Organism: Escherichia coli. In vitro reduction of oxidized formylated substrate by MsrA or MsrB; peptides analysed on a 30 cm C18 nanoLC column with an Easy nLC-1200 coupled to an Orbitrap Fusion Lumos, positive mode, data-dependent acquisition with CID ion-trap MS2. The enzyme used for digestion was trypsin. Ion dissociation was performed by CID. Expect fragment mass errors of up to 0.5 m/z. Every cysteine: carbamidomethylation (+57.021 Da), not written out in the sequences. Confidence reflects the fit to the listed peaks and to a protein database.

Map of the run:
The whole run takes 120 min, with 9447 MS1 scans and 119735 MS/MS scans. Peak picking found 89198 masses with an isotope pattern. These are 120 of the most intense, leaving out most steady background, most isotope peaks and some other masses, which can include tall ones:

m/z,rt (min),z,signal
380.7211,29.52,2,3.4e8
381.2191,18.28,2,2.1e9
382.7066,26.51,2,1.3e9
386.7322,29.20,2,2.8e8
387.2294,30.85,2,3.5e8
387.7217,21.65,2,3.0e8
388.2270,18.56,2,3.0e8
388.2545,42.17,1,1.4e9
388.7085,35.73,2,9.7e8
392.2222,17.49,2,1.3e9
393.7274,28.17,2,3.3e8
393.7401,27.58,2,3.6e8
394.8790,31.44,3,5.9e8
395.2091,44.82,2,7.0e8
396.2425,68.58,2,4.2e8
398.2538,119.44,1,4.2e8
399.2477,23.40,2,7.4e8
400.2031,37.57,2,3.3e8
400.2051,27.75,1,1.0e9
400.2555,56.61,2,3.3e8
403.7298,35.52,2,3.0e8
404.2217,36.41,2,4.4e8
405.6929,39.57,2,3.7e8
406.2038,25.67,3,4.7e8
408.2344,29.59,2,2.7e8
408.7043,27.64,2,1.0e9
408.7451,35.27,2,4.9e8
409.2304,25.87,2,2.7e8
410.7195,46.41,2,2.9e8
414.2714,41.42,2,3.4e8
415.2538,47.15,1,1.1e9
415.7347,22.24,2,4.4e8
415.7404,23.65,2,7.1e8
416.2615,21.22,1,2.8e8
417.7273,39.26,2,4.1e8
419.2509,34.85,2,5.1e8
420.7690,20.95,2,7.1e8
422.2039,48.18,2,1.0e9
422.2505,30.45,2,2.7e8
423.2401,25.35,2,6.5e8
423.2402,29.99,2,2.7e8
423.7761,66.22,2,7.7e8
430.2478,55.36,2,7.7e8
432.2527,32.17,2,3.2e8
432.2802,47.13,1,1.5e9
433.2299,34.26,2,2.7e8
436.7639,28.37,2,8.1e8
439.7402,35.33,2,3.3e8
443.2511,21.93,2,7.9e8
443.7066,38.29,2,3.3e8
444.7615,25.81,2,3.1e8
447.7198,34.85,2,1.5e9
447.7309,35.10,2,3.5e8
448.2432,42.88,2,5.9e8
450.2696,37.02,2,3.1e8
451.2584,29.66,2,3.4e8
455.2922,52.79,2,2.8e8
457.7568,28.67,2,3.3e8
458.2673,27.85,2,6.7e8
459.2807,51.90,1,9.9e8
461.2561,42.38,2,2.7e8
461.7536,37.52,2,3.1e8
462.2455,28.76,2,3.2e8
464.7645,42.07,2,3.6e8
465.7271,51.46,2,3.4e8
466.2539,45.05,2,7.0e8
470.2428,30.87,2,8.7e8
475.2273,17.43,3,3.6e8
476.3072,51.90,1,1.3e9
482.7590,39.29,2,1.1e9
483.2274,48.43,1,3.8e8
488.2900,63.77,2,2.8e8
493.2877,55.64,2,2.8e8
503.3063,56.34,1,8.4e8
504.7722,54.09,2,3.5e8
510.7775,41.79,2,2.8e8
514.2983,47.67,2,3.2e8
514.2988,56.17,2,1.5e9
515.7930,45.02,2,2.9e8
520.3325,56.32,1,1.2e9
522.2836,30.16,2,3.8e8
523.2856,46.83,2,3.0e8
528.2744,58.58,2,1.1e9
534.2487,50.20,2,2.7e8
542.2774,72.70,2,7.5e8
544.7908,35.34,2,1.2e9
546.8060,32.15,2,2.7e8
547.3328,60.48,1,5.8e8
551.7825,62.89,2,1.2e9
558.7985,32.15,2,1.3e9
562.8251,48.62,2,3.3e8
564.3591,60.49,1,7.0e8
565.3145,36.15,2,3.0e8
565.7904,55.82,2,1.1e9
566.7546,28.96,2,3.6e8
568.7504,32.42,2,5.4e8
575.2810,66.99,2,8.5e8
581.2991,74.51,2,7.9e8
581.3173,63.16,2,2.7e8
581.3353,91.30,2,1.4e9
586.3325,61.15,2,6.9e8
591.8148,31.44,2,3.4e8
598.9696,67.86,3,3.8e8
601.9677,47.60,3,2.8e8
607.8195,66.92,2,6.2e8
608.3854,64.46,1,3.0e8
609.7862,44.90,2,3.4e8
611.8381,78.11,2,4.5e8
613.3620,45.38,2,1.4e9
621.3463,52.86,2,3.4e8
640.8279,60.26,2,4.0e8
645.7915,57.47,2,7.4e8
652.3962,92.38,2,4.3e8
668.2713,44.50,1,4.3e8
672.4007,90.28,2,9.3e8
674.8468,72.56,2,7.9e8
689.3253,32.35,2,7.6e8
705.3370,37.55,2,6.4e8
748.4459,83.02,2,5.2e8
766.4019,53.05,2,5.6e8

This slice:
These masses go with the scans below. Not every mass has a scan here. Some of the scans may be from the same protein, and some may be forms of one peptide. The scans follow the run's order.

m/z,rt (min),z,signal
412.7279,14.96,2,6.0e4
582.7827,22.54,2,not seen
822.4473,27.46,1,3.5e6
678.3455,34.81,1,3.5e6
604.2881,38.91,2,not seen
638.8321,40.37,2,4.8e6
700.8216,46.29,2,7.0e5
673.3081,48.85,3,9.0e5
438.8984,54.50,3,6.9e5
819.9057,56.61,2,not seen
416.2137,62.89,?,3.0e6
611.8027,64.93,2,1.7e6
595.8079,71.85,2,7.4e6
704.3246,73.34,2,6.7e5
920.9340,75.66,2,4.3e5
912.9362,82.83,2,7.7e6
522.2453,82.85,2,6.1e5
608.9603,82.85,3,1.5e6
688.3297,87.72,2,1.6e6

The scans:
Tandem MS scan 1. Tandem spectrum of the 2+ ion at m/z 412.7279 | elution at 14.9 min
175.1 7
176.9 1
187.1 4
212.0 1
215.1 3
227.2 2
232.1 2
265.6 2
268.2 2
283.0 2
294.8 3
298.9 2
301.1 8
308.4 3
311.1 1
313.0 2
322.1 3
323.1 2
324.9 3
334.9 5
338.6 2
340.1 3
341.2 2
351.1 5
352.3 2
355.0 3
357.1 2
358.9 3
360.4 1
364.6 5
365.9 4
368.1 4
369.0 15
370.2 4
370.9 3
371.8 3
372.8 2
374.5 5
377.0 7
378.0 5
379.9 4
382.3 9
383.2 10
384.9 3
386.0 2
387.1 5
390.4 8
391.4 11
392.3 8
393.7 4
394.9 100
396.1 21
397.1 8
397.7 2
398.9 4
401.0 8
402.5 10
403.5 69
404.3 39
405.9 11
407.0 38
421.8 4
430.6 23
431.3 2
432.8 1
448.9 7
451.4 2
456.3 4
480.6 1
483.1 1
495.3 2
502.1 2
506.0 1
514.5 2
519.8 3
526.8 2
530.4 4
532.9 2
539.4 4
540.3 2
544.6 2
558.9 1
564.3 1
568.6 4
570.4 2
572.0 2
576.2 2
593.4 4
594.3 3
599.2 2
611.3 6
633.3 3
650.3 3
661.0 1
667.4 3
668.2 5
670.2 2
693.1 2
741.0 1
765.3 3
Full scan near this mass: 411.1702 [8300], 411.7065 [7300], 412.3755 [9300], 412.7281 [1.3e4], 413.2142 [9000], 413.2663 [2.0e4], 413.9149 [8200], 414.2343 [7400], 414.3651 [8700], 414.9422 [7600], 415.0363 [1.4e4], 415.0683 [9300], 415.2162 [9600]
Top candidate: REIGHGR (98%)
Source protein: Polyribonucleotide nucleotidyltransferase (pnp, Q8X9M3)
Fragment assignments:
* 175.1 = y1
* 369.0 = y3
* 370.2 = y3 iso1
* 382.3 = b3-17
* 403.5 = precursor-18^2
* 456.3 = b4
* 668.2 = y6

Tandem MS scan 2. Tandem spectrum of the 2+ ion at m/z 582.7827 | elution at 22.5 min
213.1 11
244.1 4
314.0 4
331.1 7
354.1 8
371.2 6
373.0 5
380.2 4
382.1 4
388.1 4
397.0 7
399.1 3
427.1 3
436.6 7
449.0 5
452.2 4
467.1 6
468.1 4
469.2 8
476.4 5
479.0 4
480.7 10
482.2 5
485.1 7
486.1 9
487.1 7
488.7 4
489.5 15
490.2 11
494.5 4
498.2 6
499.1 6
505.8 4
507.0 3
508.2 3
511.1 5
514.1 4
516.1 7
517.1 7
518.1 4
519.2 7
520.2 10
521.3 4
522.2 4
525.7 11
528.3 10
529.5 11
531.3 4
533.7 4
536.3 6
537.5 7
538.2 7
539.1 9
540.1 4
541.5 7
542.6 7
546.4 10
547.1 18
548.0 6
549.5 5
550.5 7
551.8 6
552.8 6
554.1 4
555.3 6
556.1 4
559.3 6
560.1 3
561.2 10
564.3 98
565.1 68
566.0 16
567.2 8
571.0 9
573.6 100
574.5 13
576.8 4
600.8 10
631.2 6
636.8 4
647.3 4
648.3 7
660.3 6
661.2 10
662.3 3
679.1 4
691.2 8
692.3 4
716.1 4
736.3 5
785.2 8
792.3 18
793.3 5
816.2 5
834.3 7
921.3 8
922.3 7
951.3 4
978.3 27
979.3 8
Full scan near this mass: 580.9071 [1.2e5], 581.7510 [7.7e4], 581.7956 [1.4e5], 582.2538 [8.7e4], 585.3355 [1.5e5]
Top candidate: SVGETGM(ox)VGSPK (99%)
Source protein: Polyribonucleotide nucleotidyltransferase (pnp, Q8X9M3)
Fragment assignments:
* 331.1 = y3
* 469.2 = y5-18
* 531.3 = b6
* 573.6 = precursor-18^2
* 660.3 = b7-18
* 691.2 = y7
* 692.3 = y7 iso1
* 792.3 = y8
* 793.3 = y8 iso1
* 978.3 = y10
* 979.3 = y10 iso1

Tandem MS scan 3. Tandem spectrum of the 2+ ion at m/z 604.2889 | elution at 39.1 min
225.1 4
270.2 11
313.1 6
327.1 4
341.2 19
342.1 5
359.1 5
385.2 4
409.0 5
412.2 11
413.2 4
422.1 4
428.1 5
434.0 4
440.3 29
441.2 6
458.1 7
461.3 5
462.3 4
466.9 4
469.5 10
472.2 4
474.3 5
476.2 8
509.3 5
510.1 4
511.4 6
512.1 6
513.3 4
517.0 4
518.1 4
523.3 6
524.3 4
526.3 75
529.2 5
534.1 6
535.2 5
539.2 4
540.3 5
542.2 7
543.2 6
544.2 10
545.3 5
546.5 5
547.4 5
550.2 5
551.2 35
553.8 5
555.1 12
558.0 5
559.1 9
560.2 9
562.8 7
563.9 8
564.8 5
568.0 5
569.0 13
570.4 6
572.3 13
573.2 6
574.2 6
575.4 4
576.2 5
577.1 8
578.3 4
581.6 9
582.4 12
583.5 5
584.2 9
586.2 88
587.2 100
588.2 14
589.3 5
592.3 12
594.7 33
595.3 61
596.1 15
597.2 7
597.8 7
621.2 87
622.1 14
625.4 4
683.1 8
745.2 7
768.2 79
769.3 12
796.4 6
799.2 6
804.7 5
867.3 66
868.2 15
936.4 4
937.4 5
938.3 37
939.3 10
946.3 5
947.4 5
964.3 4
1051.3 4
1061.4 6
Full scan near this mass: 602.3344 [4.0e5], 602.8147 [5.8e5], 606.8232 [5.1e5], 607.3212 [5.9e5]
Top candidate: GVLAVM(ox)PDM(ox)DK (99%)
Source protein: Polyribonucleotide nucleotidyltransferase (pnp, Q8X9M3)
Fragment assignments:
* 270.2 = b3
* 313.1 = a4
* 341.2 = b4
* 409.0 = y3
* 412.2 = a5
* 440.3 = b5
* 441.2 = b5 iso1
* 469.5 = y8^2
* 526.3 = y9^2
* 587.2 = b6
* 588.2 = b6 iso1
* 595.3 = precursor-18^2
* 621.2 = y5
* 622.1 = y5 iso1
* 768.2 = y6
* 769.3 = y6 iso1
* 799.2 = b8
* 867.3 = y7
* 868.2 = y7 iso1
* 938.3 = y8
* 939.3 = y8 iso1
* 1051.3 = y9
* 1061.4 = b10

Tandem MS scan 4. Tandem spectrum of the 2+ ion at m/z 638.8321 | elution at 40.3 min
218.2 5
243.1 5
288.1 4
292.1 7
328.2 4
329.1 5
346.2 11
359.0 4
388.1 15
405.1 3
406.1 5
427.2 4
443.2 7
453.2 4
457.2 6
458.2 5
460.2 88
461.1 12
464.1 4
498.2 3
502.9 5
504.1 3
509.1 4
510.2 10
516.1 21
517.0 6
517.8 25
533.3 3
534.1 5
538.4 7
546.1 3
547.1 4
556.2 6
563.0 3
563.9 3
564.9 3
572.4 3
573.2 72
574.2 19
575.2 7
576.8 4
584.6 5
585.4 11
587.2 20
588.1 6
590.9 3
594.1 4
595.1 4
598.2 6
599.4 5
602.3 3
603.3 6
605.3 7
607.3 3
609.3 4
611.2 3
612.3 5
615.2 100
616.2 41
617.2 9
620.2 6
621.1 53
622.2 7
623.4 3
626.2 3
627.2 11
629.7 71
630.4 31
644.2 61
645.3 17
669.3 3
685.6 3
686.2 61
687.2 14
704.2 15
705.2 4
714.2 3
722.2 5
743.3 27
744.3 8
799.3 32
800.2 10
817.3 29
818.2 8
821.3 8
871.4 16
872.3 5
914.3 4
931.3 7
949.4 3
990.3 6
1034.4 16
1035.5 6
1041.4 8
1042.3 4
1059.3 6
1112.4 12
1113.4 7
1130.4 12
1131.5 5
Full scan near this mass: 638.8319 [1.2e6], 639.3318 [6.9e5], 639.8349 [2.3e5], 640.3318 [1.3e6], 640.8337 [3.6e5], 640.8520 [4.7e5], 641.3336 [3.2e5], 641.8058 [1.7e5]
Top candidate: EIM(diox)QVALNQAK (90%)
Source protein: Polyribonucleotide nucleotidyltransferase (pnp, Q8X9M3)
Fragment assignments:
* 218.2 = y2
* 243.1 = b2
* 329.1 = y3-17
* 346.2 = y3
* 388.1 = b3-18
* 406.1 = b3
* 443.2 = y4-17
* 460.2 = y4
* 461.1 = y4 iso1
* 516.1 = b4-18
* 517.8 = y9^2
* 534.1 = b4
* 556.2 = y5-17
* 573.2 = y5
* 615.2 = b5-18
* 616.2 = b5-18 iso1
* 627.2 = y6-17
* 629.7 = precursor-18^2
* 644.2 = y6
* 645.3 = y6 iso1
* 686.2 = b6-18
* 704.2 = b6
* 705.2 = b6 iso1
* 743.3 = y7
* 744.3 = y7 iso1
* 799.3 = b7-18
* 817.3 = b7
* 818.2 = b7 iso1
* 871.4 = y8
* 872.3 = y8 iso1
* 914.3 = b8-17
* 931.3 = b8
* 1034.4 = y9
* 1035.5 = y9 iso1
* 1041.4 = b9-18
* 1059.3 = b9
* 1112.4 = b10-18
* 1130.4 = b10
* 1131.5 = b10 iso1

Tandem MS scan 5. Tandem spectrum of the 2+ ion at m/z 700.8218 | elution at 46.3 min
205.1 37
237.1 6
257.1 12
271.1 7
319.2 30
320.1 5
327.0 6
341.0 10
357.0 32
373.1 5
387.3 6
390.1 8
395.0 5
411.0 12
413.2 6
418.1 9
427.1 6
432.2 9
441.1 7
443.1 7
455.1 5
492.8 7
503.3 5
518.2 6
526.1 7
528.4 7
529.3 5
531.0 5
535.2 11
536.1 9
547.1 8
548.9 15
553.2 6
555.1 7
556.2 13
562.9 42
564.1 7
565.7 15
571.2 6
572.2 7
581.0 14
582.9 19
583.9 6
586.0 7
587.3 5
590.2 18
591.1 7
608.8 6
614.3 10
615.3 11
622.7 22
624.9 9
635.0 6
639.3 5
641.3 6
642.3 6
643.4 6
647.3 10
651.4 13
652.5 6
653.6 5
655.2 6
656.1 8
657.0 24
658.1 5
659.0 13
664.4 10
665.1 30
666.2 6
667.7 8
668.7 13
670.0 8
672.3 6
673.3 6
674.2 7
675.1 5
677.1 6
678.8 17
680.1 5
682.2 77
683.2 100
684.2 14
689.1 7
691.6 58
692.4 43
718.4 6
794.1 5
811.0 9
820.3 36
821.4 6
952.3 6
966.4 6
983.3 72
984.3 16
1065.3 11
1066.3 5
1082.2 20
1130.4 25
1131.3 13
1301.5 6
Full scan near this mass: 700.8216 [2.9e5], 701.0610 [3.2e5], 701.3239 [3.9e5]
Top candidate: VGNFM(diox)DDSAITAK (90%)
Source protein: Osmotically-inducible protein Y (osmY, P0AFH8)
Fragment assignments:
* 271.1 = b3
* 319.2 = y3
* 390.1 = a4
* 418.1 = b4
* 432.2 = y4
* 503.3 = y5
* 553.2 = a5
* 565.7 = y10^2
* 572.2 = y6-18
* 590.2 = y6
* 591.1 = y6 iso1
* 622.7 = y11^2
* 651.4 = y12^2
* 691.6 = precursor-18^2
* 794.1 = b7-17
* 820.3 = y8
* 821.4 = y8 iso1
* 952.3 = b9-17
* 966.4 = y9-17
* 983.3 = y9
* 984.3 = y9 iso1
* 1065.3 = b10-17
* 1066.3 = b10-17 iso1
* 1082.2 = b10
* 1130.4 = y10
* 1131.3 = y10 iso1
* 1301.5 = y12

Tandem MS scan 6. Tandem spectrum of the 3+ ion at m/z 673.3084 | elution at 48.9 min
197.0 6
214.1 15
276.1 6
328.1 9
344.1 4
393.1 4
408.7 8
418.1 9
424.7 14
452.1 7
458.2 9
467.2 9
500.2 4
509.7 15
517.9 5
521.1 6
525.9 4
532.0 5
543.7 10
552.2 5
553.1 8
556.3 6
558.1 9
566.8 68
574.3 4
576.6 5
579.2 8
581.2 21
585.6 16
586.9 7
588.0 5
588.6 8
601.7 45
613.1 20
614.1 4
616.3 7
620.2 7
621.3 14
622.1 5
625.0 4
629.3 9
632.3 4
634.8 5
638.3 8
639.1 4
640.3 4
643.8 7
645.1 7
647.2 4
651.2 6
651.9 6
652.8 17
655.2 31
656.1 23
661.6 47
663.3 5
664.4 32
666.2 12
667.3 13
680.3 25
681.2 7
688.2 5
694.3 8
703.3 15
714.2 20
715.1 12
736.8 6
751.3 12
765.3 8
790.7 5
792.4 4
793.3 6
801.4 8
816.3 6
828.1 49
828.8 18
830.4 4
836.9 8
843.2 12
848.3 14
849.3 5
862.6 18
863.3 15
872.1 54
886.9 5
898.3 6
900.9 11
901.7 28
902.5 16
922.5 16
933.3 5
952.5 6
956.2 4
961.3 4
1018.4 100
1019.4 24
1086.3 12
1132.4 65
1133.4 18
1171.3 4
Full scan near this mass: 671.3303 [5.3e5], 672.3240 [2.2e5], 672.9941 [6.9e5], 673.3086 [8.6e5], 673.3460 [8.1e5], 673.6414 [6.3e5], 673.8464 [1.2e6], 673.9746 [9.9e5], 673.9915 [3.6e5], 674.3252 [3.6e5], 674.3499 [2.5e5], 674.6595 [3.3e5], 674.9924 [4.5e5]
Top candidate: FQYGQHTVTLETGM(diox)M(ox)AR (90%)
Source protein: Polyribonucleotide nucleotidyltransferase (pnp, Q8X9M3)
Fragment assignments:
* 276.1 = b2
* 393.1 = y3
* 556.3 = y4
* 579.2 = y10^2 or b10-18^2
* 613.1 = y5
* 614.1 = y5 iso1
* 629.3 = y11^2
* 652.8 = b11^2
* 667.3 = precursor-18^3
* 694.3 = b12-18^2
* 703.3 = b12^2
* 714.2 = y6
* 715.1 = y6 iso1
* 843.2 = y7
* 872.1 = y15^2
* 886.9 = b15^2
* 922.5 = b16^2
* 956.2 = y8
* 961.3 = b8

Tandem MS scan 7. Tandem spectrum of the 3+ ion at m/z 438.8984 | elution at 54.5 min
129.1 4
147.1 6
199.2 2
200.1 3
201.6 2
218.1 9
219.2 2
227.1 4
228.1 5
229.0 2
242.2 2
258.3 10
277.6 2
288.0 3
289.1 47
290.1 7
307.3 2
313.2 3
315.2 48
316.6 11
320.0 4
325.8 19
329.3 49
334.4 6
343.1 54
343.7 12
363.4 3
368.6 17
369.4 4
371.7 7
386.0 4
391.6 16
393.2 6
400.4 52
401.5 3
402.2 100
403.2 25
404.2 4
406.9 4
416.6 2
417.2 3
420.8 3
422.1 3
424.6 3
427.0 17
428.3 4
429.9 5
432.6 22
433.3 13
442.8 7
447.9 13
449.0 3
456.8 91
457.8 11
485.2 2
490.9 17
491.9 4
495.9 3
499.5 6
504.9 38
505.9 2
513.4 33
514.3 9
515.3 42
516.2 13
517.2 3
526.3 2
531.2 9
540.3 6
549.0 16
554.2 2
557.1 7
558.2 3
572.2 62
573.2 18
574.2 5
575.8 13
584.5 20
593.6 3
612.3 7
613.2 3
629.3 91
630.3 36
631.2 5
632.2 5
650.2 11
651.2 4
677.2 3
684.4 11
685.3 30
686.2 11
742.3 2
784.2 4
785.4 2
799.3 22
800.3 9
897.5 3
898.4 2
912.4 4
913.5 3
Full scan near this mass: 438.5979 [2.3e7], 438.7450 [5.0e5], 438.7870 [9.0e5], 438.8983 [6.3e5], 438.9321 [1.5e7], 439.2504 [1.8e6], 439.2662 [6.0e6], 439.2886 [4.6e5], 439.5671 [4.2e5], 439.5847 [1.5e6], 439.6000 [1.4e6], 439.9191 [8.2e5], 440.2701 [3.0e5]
Top candidate: DGDNERLNILR (40%); another sequence or form (60%)
Source protein: Glutamyl-tRNA reductase (hemA, P0A6X2), if the peptide is right
Fragment assignments:
* 258.3 = y4^2
* 288.0 = b3
* 402.2 = b4
* 403.2 = b4 iso1
* 433.3 = precursor-18^3
* 515.3 = y4
* 516.2 = y4 iso1
* 531.2 = b5
* 572.2 = y9^2

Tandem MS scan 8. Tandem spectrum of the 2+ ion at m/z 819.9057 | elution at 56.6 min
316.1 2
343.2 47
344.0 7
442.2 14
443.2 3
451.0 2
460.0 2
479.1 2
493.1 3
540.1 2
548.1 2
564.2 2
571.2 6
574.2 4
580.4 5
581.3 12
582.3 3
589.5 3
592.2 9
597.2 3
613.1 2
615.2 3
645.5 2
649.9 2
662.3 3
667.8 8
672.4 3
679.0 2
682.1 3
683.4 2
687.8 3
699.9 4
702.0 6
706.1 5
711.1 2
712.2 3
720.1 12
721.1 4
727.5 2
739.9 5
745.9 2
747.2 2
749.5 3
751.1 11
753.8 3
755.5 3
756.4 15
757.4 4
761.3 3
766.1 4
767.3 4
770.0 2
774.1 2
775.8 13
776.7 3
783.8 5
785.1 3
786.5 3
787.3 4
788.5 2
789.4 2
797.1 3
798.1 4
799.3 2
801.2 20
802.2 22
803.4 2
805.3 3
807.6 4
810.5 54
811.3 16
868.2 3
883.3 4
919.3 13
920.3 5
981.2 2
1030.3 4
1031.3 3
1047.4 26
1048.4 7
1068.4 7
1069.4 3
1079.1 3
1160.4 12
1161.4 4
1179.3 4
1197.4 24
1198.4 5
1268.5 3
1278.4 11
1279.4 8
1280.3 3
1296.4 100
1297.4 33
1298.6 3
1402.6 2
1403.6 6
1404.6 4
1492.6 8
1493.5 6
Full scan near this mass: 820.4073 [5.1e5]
Top candidate: VTDYLQM(diox)GQEVPVK (90%)
Source protein: Polyribonucleotide nucleotidyltransferase (pnp, Q8X9M3)
Fragment assignments:
* 316.1 = b3
* 343.2 = y3
* 442.2 = y4
* 443.2 = y4 iso1
* 479.1 = b4
* 564.2 = a5
* 571.2 = y5
* 574.2 = b5-18
* 581.3 = y10^2
* 592.2 = b5
* 720.1 = b6 or y12^2
* 756.4 = y7
* 757.4 = y7 iso1
* 810.5 = precursor-18^2
* 883.3 = b7
* 919.3 = y8
* 920.3 = y8 iso1
* 1030.3 = y9-17
* 1031.3 = y9-17 iso1
* 1047.4 = y9
* 1048.4 = y9 iso1
* 1068.4 = b9
* 1069.4 = b9 iso1
* 1160.4 = y10
* 1161.4 = y10 iso1
* 1179.3 = b10-18
* 1197.4 = b10
* 1198.4 = b10 iso1
* 1268.5 = a11
* 1278.4 = b11-18
* 1279.4 = b11-18 iso1
* 1296.4 = b11
* 1297.4 = b11 iso1
* 1492.6 = b13
* 1493.5 = b13 iso1

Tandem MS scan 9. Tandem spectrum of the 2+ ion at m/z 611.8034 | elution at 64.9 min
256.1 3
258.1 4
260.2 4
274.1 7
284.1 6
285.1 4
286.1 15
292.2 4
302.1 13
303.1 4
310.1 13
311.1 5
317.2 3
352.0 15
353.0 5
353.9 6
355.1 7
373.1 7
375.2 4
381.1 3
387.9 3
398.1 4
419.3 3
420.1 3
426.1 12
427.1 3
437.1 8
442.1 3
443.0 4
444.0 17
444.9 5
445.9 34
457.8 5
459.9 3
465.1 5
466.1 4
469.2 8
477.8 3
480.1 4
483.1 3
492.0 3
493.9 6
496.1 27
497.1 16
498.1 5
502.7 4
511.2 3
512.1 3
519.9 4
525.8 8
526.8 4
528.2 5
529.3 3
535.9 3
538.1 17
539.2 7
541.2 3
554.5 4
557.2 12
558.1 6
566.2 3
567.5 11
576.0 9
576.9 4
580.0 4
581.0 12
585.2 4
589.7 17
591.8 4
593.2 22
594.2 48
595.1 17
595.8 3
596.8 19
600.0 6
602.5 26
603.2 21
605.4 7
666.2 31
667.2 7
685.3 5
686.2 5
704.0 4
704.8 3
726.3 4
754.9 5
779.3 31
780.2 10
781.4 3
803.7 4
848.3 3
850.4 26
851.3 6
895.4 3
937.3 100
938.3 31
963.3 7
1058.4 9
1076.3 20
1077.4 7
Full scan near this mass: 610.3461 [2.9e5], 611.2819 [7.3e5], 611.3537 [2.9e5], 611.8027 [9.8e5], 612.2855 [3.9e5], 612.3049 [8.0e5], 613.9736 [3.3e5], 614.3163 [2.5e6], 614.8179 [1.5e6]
Top candidate: DGISALQM(diox)DIK (90%)
Source protein: Polyribonucleotide nucleotidyltransferase (pnp, Q8X9M3)
Fragment assignments:
* 258.1 = a3
* 260.2 = y2
* 286.1 = b3
* 355.1 = b4-18
* 373.1 = b4
* 375.2 = y3
* 426.1 = b5-18
* 427.1 = b5-18 iso1
* 444.0 = b5
* 444.9 = b5 iso1
* 469.2 = y8^2
* 538.1 = y4
* 557.2 = b6
* 602.5 = precursor-18^2
* 666.2 = y5
* 685.3 = b7
* 779.3 = y6
* 780.2 = y6 iso1
* 848.3 = b8
* 850.4 = y7
* 851.3 = y7 iso1
* 937.3 = y8
* 938.3 = y8 iso1
* 963.3 = b9
* 1058.4 = b10-18
* 1076.3 = b10
* 1077.4 = b10 iso1

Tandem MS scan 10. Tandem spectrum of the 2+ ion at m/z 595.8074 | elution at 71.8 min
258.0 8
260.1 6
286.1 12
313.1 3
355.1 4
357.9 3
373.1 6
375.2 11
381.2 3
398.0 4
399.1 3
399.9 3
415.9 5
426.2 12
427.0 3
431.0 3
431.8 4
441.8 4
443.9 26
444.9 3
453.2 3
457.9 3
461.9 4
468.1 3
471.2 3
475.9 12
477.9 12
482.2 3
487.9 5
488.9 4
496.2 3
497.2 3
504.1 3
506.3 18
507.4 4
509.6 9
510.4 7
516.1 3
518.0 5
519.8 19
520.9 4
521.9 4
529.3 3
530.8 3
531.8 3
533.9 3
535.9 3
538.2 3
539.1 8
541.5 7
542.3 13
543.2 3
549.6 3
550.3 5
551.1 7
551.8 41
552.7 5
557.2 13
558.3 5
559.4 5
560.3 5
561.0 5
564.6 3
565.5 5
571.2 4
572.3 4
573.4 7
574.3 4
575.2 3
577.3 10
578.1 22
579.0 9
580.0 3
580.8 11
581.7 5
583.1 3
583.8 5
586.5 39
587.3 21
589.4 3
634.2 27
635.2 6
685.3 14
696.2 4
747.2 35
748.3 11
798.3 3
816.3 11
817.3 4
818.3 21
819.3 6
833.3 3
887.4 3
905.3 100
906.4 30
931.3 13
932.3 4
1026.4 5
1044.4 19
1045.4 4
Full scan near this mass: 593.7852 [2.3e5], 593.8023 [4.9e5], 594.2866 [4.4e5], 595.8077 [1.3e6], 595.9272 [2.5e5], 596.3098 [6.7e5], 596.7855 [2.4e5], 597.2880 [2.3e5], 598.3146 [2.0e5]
Relative to scan 9, this peptide measures about 31.99 Da lighter. Recurring here: scan 9's b3, b4, b5, b6, b7, y2 and y3. Moved by the same mass: that scan's b8 to 816.3, b9 to 931.3, b10 to 1044.4, y4 to 506.3, y5 to 634.2.
Top candidate: DGISALQMDIK (99%)
Source protein: Polyribonucleotide nucleotidyltransferase (pnp, Q8X9M3)
Fragment assignments:
* 258.0 = a3
* 260.1 = y2
* 286.1 = b3
* 355.1 = b4-18
* 373.1 = b4
* 375.2 = y3
* 426.2 = b5-18
* 427.0 = b5-18 iso1
* 443.9 = b5
* 444.9 = b5 iso1
* 506.3 = y4
* 507.4 = y4 iso1
* 509.6 = y9^2
* 539.1 = b6-18
* 557.2 = b6
* 558.3 = b6 iso1
* 586.5 = precursor-18^2
* 634.2 = y5
* 635.2 = y5 iso1
* 685.3 = b7
* 747.2 = y6
* 748.3 = y6 iso1
* 798.3 = b8-18
* 816.3 = b8
* 817.3 = b8 iso1
* 818.3 = y7
* 819.3 = y7 iso1
* 887.4 = y8-18
* 905.3 = y8
* 906.4 = y8 iso1
* 931.3 = b9
* 932.3 = b9 iso1
* 1026.4 = b10-18
* 1044.4 = b10
* 1045.4 = b10 iso1

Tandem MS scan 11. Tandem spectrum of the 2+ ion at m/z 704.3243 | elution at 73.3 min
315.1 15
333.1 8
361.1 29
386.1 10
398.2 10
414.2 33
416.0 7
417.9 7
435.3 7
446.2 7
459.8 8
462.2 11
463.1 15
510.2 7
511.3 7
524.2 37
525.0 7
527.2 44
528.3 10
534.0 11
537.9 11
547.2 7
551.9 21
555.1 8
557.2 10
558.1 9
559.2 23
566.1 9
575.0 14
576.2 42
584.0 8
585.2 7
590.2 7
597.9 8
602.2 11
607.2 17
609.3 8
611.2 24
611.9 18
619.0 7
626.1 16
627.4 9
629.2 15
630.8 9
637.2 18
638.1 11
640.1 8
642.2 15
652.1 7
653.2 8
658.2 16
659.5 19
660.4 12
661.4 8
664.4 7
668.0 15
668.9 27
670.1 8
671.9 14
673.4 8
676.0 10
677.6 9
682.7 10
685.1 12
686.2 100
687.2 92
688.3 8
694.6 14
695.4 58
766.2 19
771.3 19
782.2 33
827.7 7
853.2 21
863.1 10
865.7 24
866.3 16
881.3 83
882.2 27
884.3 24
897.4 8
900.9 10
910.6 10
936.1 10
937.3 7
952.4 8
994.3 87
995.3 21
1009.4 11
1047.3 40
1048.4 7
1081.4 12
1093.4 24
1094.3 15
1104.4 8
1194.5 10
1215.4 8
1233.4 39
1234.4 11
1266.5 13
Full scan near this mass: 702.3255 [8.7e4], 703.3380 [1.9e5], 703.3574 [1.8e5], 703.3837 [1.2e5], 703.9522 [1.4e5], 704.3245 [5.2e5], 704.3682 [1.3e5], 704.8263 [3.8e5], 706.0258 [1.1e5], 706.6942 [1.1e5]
Top candidate: DAQVLDELM(diox)GER (90%)
Source protein: Polyribonucleotide nucleotidyltransferase (pnp, Q8X9M3)
Fragment assignments:
* 315.1 = b3
* 361.1 = y3
* 386.1 = a4
* 414.2 = b4
* 510.2 = b5-17
* 524.2 = y4
* 525.0 = y4 iso1
* 527.2 = b5
* 528.3 = b5 iso1
* 547.2 = y9^2
* 611.2 = y10^2
* 637.2 = y5
* 642.2 = b6
* 695.4 = precursor-18^2
* 766.2 = y6
* 771.3 = b7
* 866.3 = b8-18
* 881.3 = y7
* 882.2 = y7 iso1
* 884.3 = b8
* 994.3 = y8
* 995.3 = y8 iso1
* 1047.3 = b9
* 1048.4 = b9 iso1
* 1093.4 = y9
* 1094.3 = y9 iso1
* 1104.4 = b10
* 1215.4 = b11-18
* 1233.4 = b11
* 1234.4 = b11 iso1

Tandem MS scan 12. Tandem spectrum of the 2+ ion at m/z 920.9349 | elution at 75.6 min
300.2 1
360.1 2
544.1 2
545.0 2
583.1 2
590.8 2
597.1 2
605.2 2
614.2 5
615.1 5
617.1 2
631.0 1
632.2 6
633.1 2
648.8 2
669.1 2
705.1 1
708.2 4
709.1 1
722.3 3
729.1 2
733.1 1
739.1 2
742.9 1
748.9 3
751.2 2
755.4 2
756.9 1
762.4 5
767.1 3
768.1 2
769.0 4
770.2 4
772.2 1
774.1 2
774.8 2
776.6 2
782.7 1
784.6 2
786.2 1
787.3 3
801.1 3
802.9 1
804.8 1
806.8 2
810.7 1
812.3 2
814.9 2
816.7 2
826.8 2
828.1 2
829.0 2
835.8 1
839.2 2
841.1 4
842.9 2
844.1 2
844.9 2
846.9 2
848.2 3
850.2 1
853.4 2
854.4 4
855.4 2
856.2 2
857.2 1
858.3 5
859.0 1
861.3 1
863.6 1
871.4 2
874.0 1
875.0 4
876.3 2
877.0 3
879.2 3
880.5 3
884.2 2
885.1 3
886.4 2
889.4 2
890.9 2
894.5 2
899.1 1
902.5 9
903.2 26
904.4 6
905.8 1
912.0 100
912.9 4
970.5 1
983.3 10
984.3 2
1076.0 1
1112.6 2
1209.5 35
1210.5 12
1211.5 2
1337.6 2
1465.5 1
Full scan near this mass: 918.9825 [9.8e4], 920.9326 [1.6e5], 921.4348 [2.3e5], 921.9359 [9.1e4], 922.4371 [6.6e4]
Top candidate: W(ox)DWQPEPVNEALNAR (60%); WDW(ox)QPEPVNEALNAR (10%); another sequence or form (30%)
Source protein: Polyribonucleotide nucleotidyltransferase (pnp, Q8X9M3), if the peptide is right
Fragment assignments (first sequence):
* 360.1 = y3
* 544.1 = y5
* 605.2 = y11^2
* 614.2 = b4-18
* 615.1 = b4-17
* 632.2 = b4
* 633.1 = b4 iso1
* 762.4 = y13^2
* 787.3 = y7
* 858.3 = b6
* 912.0 = precursor-18^2
* 983.3 = y9
* 984.3 = y9 iso1
* 1112.6 = y10
* 1209.5 = y11
* 1210.5 = y11 iso1

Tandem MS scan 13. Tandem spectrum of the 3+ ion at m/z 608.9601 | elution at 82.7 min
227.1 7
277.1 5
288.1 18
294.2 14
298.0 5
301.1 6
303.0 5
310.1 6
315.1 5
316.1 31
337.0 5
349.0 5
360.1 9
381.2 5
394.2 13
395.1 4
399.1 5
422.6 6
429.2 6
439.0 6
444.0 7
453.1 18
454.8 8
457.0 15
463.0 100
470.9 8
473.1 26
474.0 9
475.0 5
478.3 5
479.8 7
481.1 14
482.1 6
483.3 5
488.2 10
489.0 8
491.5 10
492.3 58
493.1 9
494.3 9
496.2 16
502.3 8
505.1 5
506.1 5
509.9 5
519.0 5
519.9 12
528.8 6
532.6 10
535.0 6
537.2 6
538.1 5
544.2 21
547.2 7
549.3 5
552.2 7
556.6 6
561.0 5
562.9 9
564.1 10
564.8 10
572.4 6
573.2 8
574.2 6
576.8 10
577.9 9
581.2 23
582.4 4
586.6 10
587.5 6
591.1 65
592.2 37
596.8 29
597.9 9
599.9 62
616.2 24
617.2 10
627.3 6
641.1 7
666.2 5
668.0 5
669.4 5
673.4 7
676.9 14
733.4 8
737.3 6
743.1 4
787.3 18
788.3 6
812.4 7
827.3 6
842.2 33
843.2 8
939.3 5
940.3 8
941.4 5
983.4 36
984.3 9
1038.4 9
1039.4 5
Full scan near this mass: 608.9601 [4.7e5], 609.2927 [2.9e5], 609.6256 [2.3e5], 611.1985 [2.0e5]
Top candidate: WDWQPEPVNEALNAR (99%)
Source protein: Polyribonucleotide nucleotidyltransferase (pnp, Q8X9M3)
Fragment assignments:
* 360.1 = y3
* 394.2 = y7^2
* 473.1 = y4
* 474.0 = y4 iso1
* 488.2 = b3
* 492.3 = y9^2
* 519.9 = b8^2
* 544.2 = y5
* 576.8 = b9^2
* 616.2 = b4
* 617.2 = b4 iso1
* 669.4 = y12^2
* 676.9 = b11^2
* 733.4 = b12^2
* 787.3 = y7
* 788.3 = y7 iso1
* 842.2 = b6
* 843.2 = b6 iso1
* 939.3 = b7
* 983.4 = y9
* 984.3 = y9 iso1
* 1038.4 = b8
* 1039.4 = b8 iso1

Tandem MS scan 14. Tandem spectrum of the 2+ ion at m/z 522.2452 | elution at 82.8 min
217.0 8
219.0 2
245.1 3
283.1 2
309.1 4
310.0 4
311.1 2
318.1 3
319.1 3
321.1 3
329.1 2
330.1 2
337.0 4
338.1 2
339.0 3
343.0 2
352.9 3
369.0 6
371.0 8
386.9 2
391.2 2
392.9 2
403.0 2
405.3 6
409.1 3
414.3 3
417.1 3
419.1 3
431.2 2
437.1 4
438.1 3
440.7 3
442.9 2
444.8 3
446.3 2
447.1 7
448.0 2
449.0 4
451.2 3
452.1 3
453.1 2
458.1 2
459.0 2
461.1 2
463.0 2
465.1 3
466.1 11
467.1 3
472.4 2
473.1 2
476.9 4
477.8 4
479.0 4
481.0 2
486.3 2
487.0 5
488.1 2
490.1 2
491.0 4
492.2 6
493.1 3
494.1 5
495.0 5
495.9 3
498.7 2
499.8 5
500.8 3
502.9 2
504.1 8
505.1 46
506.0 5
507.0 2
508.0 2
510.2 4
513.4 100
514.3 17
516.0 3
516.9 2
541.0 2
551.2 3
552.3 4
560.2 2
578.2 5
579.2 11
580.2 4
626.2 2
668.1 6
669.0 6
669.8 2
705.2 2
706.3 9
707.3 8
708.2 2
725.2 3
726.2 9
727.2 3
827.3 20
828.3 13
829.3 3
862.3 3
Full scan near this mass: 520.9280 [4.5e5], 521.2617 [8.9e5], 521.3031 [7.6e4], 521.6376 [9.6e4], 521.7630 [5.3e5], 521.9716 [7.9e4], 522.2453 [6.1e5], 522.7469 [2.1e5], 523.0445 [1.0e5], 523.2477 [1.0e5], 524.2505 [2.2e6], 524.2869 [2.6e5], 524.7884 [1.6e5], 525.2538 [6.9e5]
Top candidate: TDTFLFHY (99%)
Source protein: Polyribonucleotide nucleotidyltransferase (pnp, Q8X9M3)
Fragment assignments:
* 217.0 = b2
* 318.1 = b3
* 319.1 = y2
* 447.1 = b4-18
* 448.0 = b4-18 iso1
* 465.1 = b4
* 466.1 = y3
* 467.1 = y3 iso1
* 513.4 = precursor-18^2
* 560.2 = b5-18
* 578.2 = b5
* 579.2 = y4
* 580.2 = y4 iso1
* 725.2 = b6
* 726.2 = y5
* 727.2 = y5 iso1
* 827.3 = y6
* 828.3 = y6 iso1
* 862.3 = b7

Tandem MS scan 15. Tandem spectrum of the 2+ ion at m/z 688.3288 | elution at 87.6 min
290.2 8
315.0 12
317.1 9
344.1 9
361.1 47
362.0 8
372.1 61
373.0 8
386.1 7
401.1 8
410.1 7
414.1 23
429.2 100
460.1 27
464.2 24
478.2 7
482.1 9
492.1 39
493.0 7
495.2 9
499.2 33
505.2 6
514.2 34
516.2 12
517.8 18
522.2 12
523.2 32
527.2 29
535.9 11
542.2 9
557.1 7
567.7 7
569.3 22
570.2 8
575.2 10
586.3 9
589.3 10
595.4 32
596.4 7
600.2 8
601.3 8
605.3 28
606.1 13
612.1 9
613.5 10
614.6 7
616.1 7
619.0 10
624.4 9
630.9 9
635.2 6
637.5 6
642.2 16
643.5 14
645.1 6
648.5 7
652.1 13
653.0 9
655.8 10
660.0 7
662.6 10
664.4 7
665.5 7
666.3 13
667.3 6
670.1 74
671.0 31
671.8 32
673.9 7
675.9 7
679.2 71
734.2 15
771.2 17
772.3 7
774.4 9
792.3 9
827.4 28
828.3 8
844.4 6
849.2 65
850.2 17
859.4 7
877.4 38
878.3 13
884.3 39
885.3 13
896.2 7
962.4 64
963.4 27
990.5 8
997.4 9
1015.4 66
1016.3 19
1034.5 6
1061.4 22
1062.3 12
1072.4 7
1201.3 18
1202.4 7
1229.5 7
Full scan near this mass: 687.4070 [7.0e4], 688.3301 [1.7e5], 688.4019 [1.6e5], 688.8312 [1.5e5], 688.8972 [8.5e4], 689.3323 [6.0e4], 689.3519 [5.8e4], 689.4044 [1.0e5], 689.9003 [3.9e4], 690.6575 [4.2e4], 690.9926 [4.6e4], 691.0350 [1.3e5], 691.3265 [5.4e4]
Compared with scan 11, this peptide measures about 31.99 Da lighter. Shared peaks include that scan's b3, b4, b5, b6, b7, b8 and y3. Shifted by that mass: scan 11's b9 to 1015.4, b10 to 1072.4, b11 to 1201.3, y4 to 492.1, y5 to 605.3.
Top candidate: DAQVLDELMGER (99%)
Source protein: Polyribonucleotide nucleotidyltransferase (pnp, Q8X9M3)
Fragment assignments:
* 315.0 = b3
* 361.1 = y3
* 362.0 = y3 iso1
* 386.1 = a4
* 414.1 = b4
* 492.1 = y4
* 493.0 = y4 iso1
* 499.2 = a5
* 527.2 = b5
* 595.4 = y10^2
* 605.3 = y5
* 606.1 = y5 iso1
* 630.9 = y11^2
* 642.2 = b6
* 679.2 = precursor-18^2
* 734.2 = y6
* 771.2 = b7
* 772.3 = b7 iso1
* 849.2 = y7
* 850.2 = y7 iso1
* 884.3 = b8
* 885.3 = b8 iso1
* 962.4 = y8
* 963.4 = y8 iso1
* 997.4 = b9-18
* 1015.4 = b9
* 1016.3 = b9 iso1
* 1061.4 = y9
* 1062.3 = y9 iso1
* 1072.4 = b10
* 1201.3 = b11
* 1202.4 = b11 iso1

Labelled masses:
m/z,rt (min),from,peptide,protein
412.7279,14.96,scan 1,REIGHGR,pnp
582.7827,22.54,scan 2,SVGETGM(ox)VGSPK,pnp
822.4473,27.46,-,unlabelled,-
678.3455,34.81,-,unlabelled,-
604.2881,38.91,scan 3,GVLAVM(ox)PDM(ox)DK,pnp
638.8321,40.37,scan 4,EIM(diox)QVALNQAK,pnp
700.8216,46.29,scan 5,VGNFM(diox)DDSAITAK,osmY
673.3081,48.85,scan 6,FQYGQHTVTLETGM(diox)M(ox)AR,pnp
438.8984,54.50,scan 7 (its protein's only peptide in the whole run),DGDNERLNILR (only a guess),"hemA, if the peptide is right (rests on one peptide)"
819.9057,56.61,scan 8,VTDYLQM(diox)GQEVPVK,pnp
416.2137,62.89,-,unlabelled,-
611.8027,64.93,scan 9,DGISALQM(diox)DIK,pnp
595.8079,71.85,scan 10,DGISALQMDIK,pnp
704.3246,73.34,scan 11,DAQVLDELM(diox)GER,pnp
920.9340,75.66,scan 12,W(ox)DWQPEPVNEALNAR (uncertain),"pnp, if the peptide is right"
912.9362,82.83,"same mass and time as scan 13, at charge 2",WDWQPEPVNEALNAR,pnp
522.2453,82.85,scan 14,TDTFLFHY,pnp
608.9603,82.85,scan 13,WDWQPEPVNEALNAR,pnp
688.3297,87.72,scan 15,DAQVLDELMGER,pnp

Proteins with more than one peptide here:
- Scans 1, 2, 3, 4, 6, 8, 9, 10, 11, 13, 14 and 15: 10 peptides of Polyribonucleotide nucleotidyltransferase (pnp, Q8X9M3). These scans cover residues 9-25, 231-245, 361-380, 386-397, 399-405, 410-420, 500-510, 517-527 and 662-675 of its 711 residues. Scan 12 may belong here too.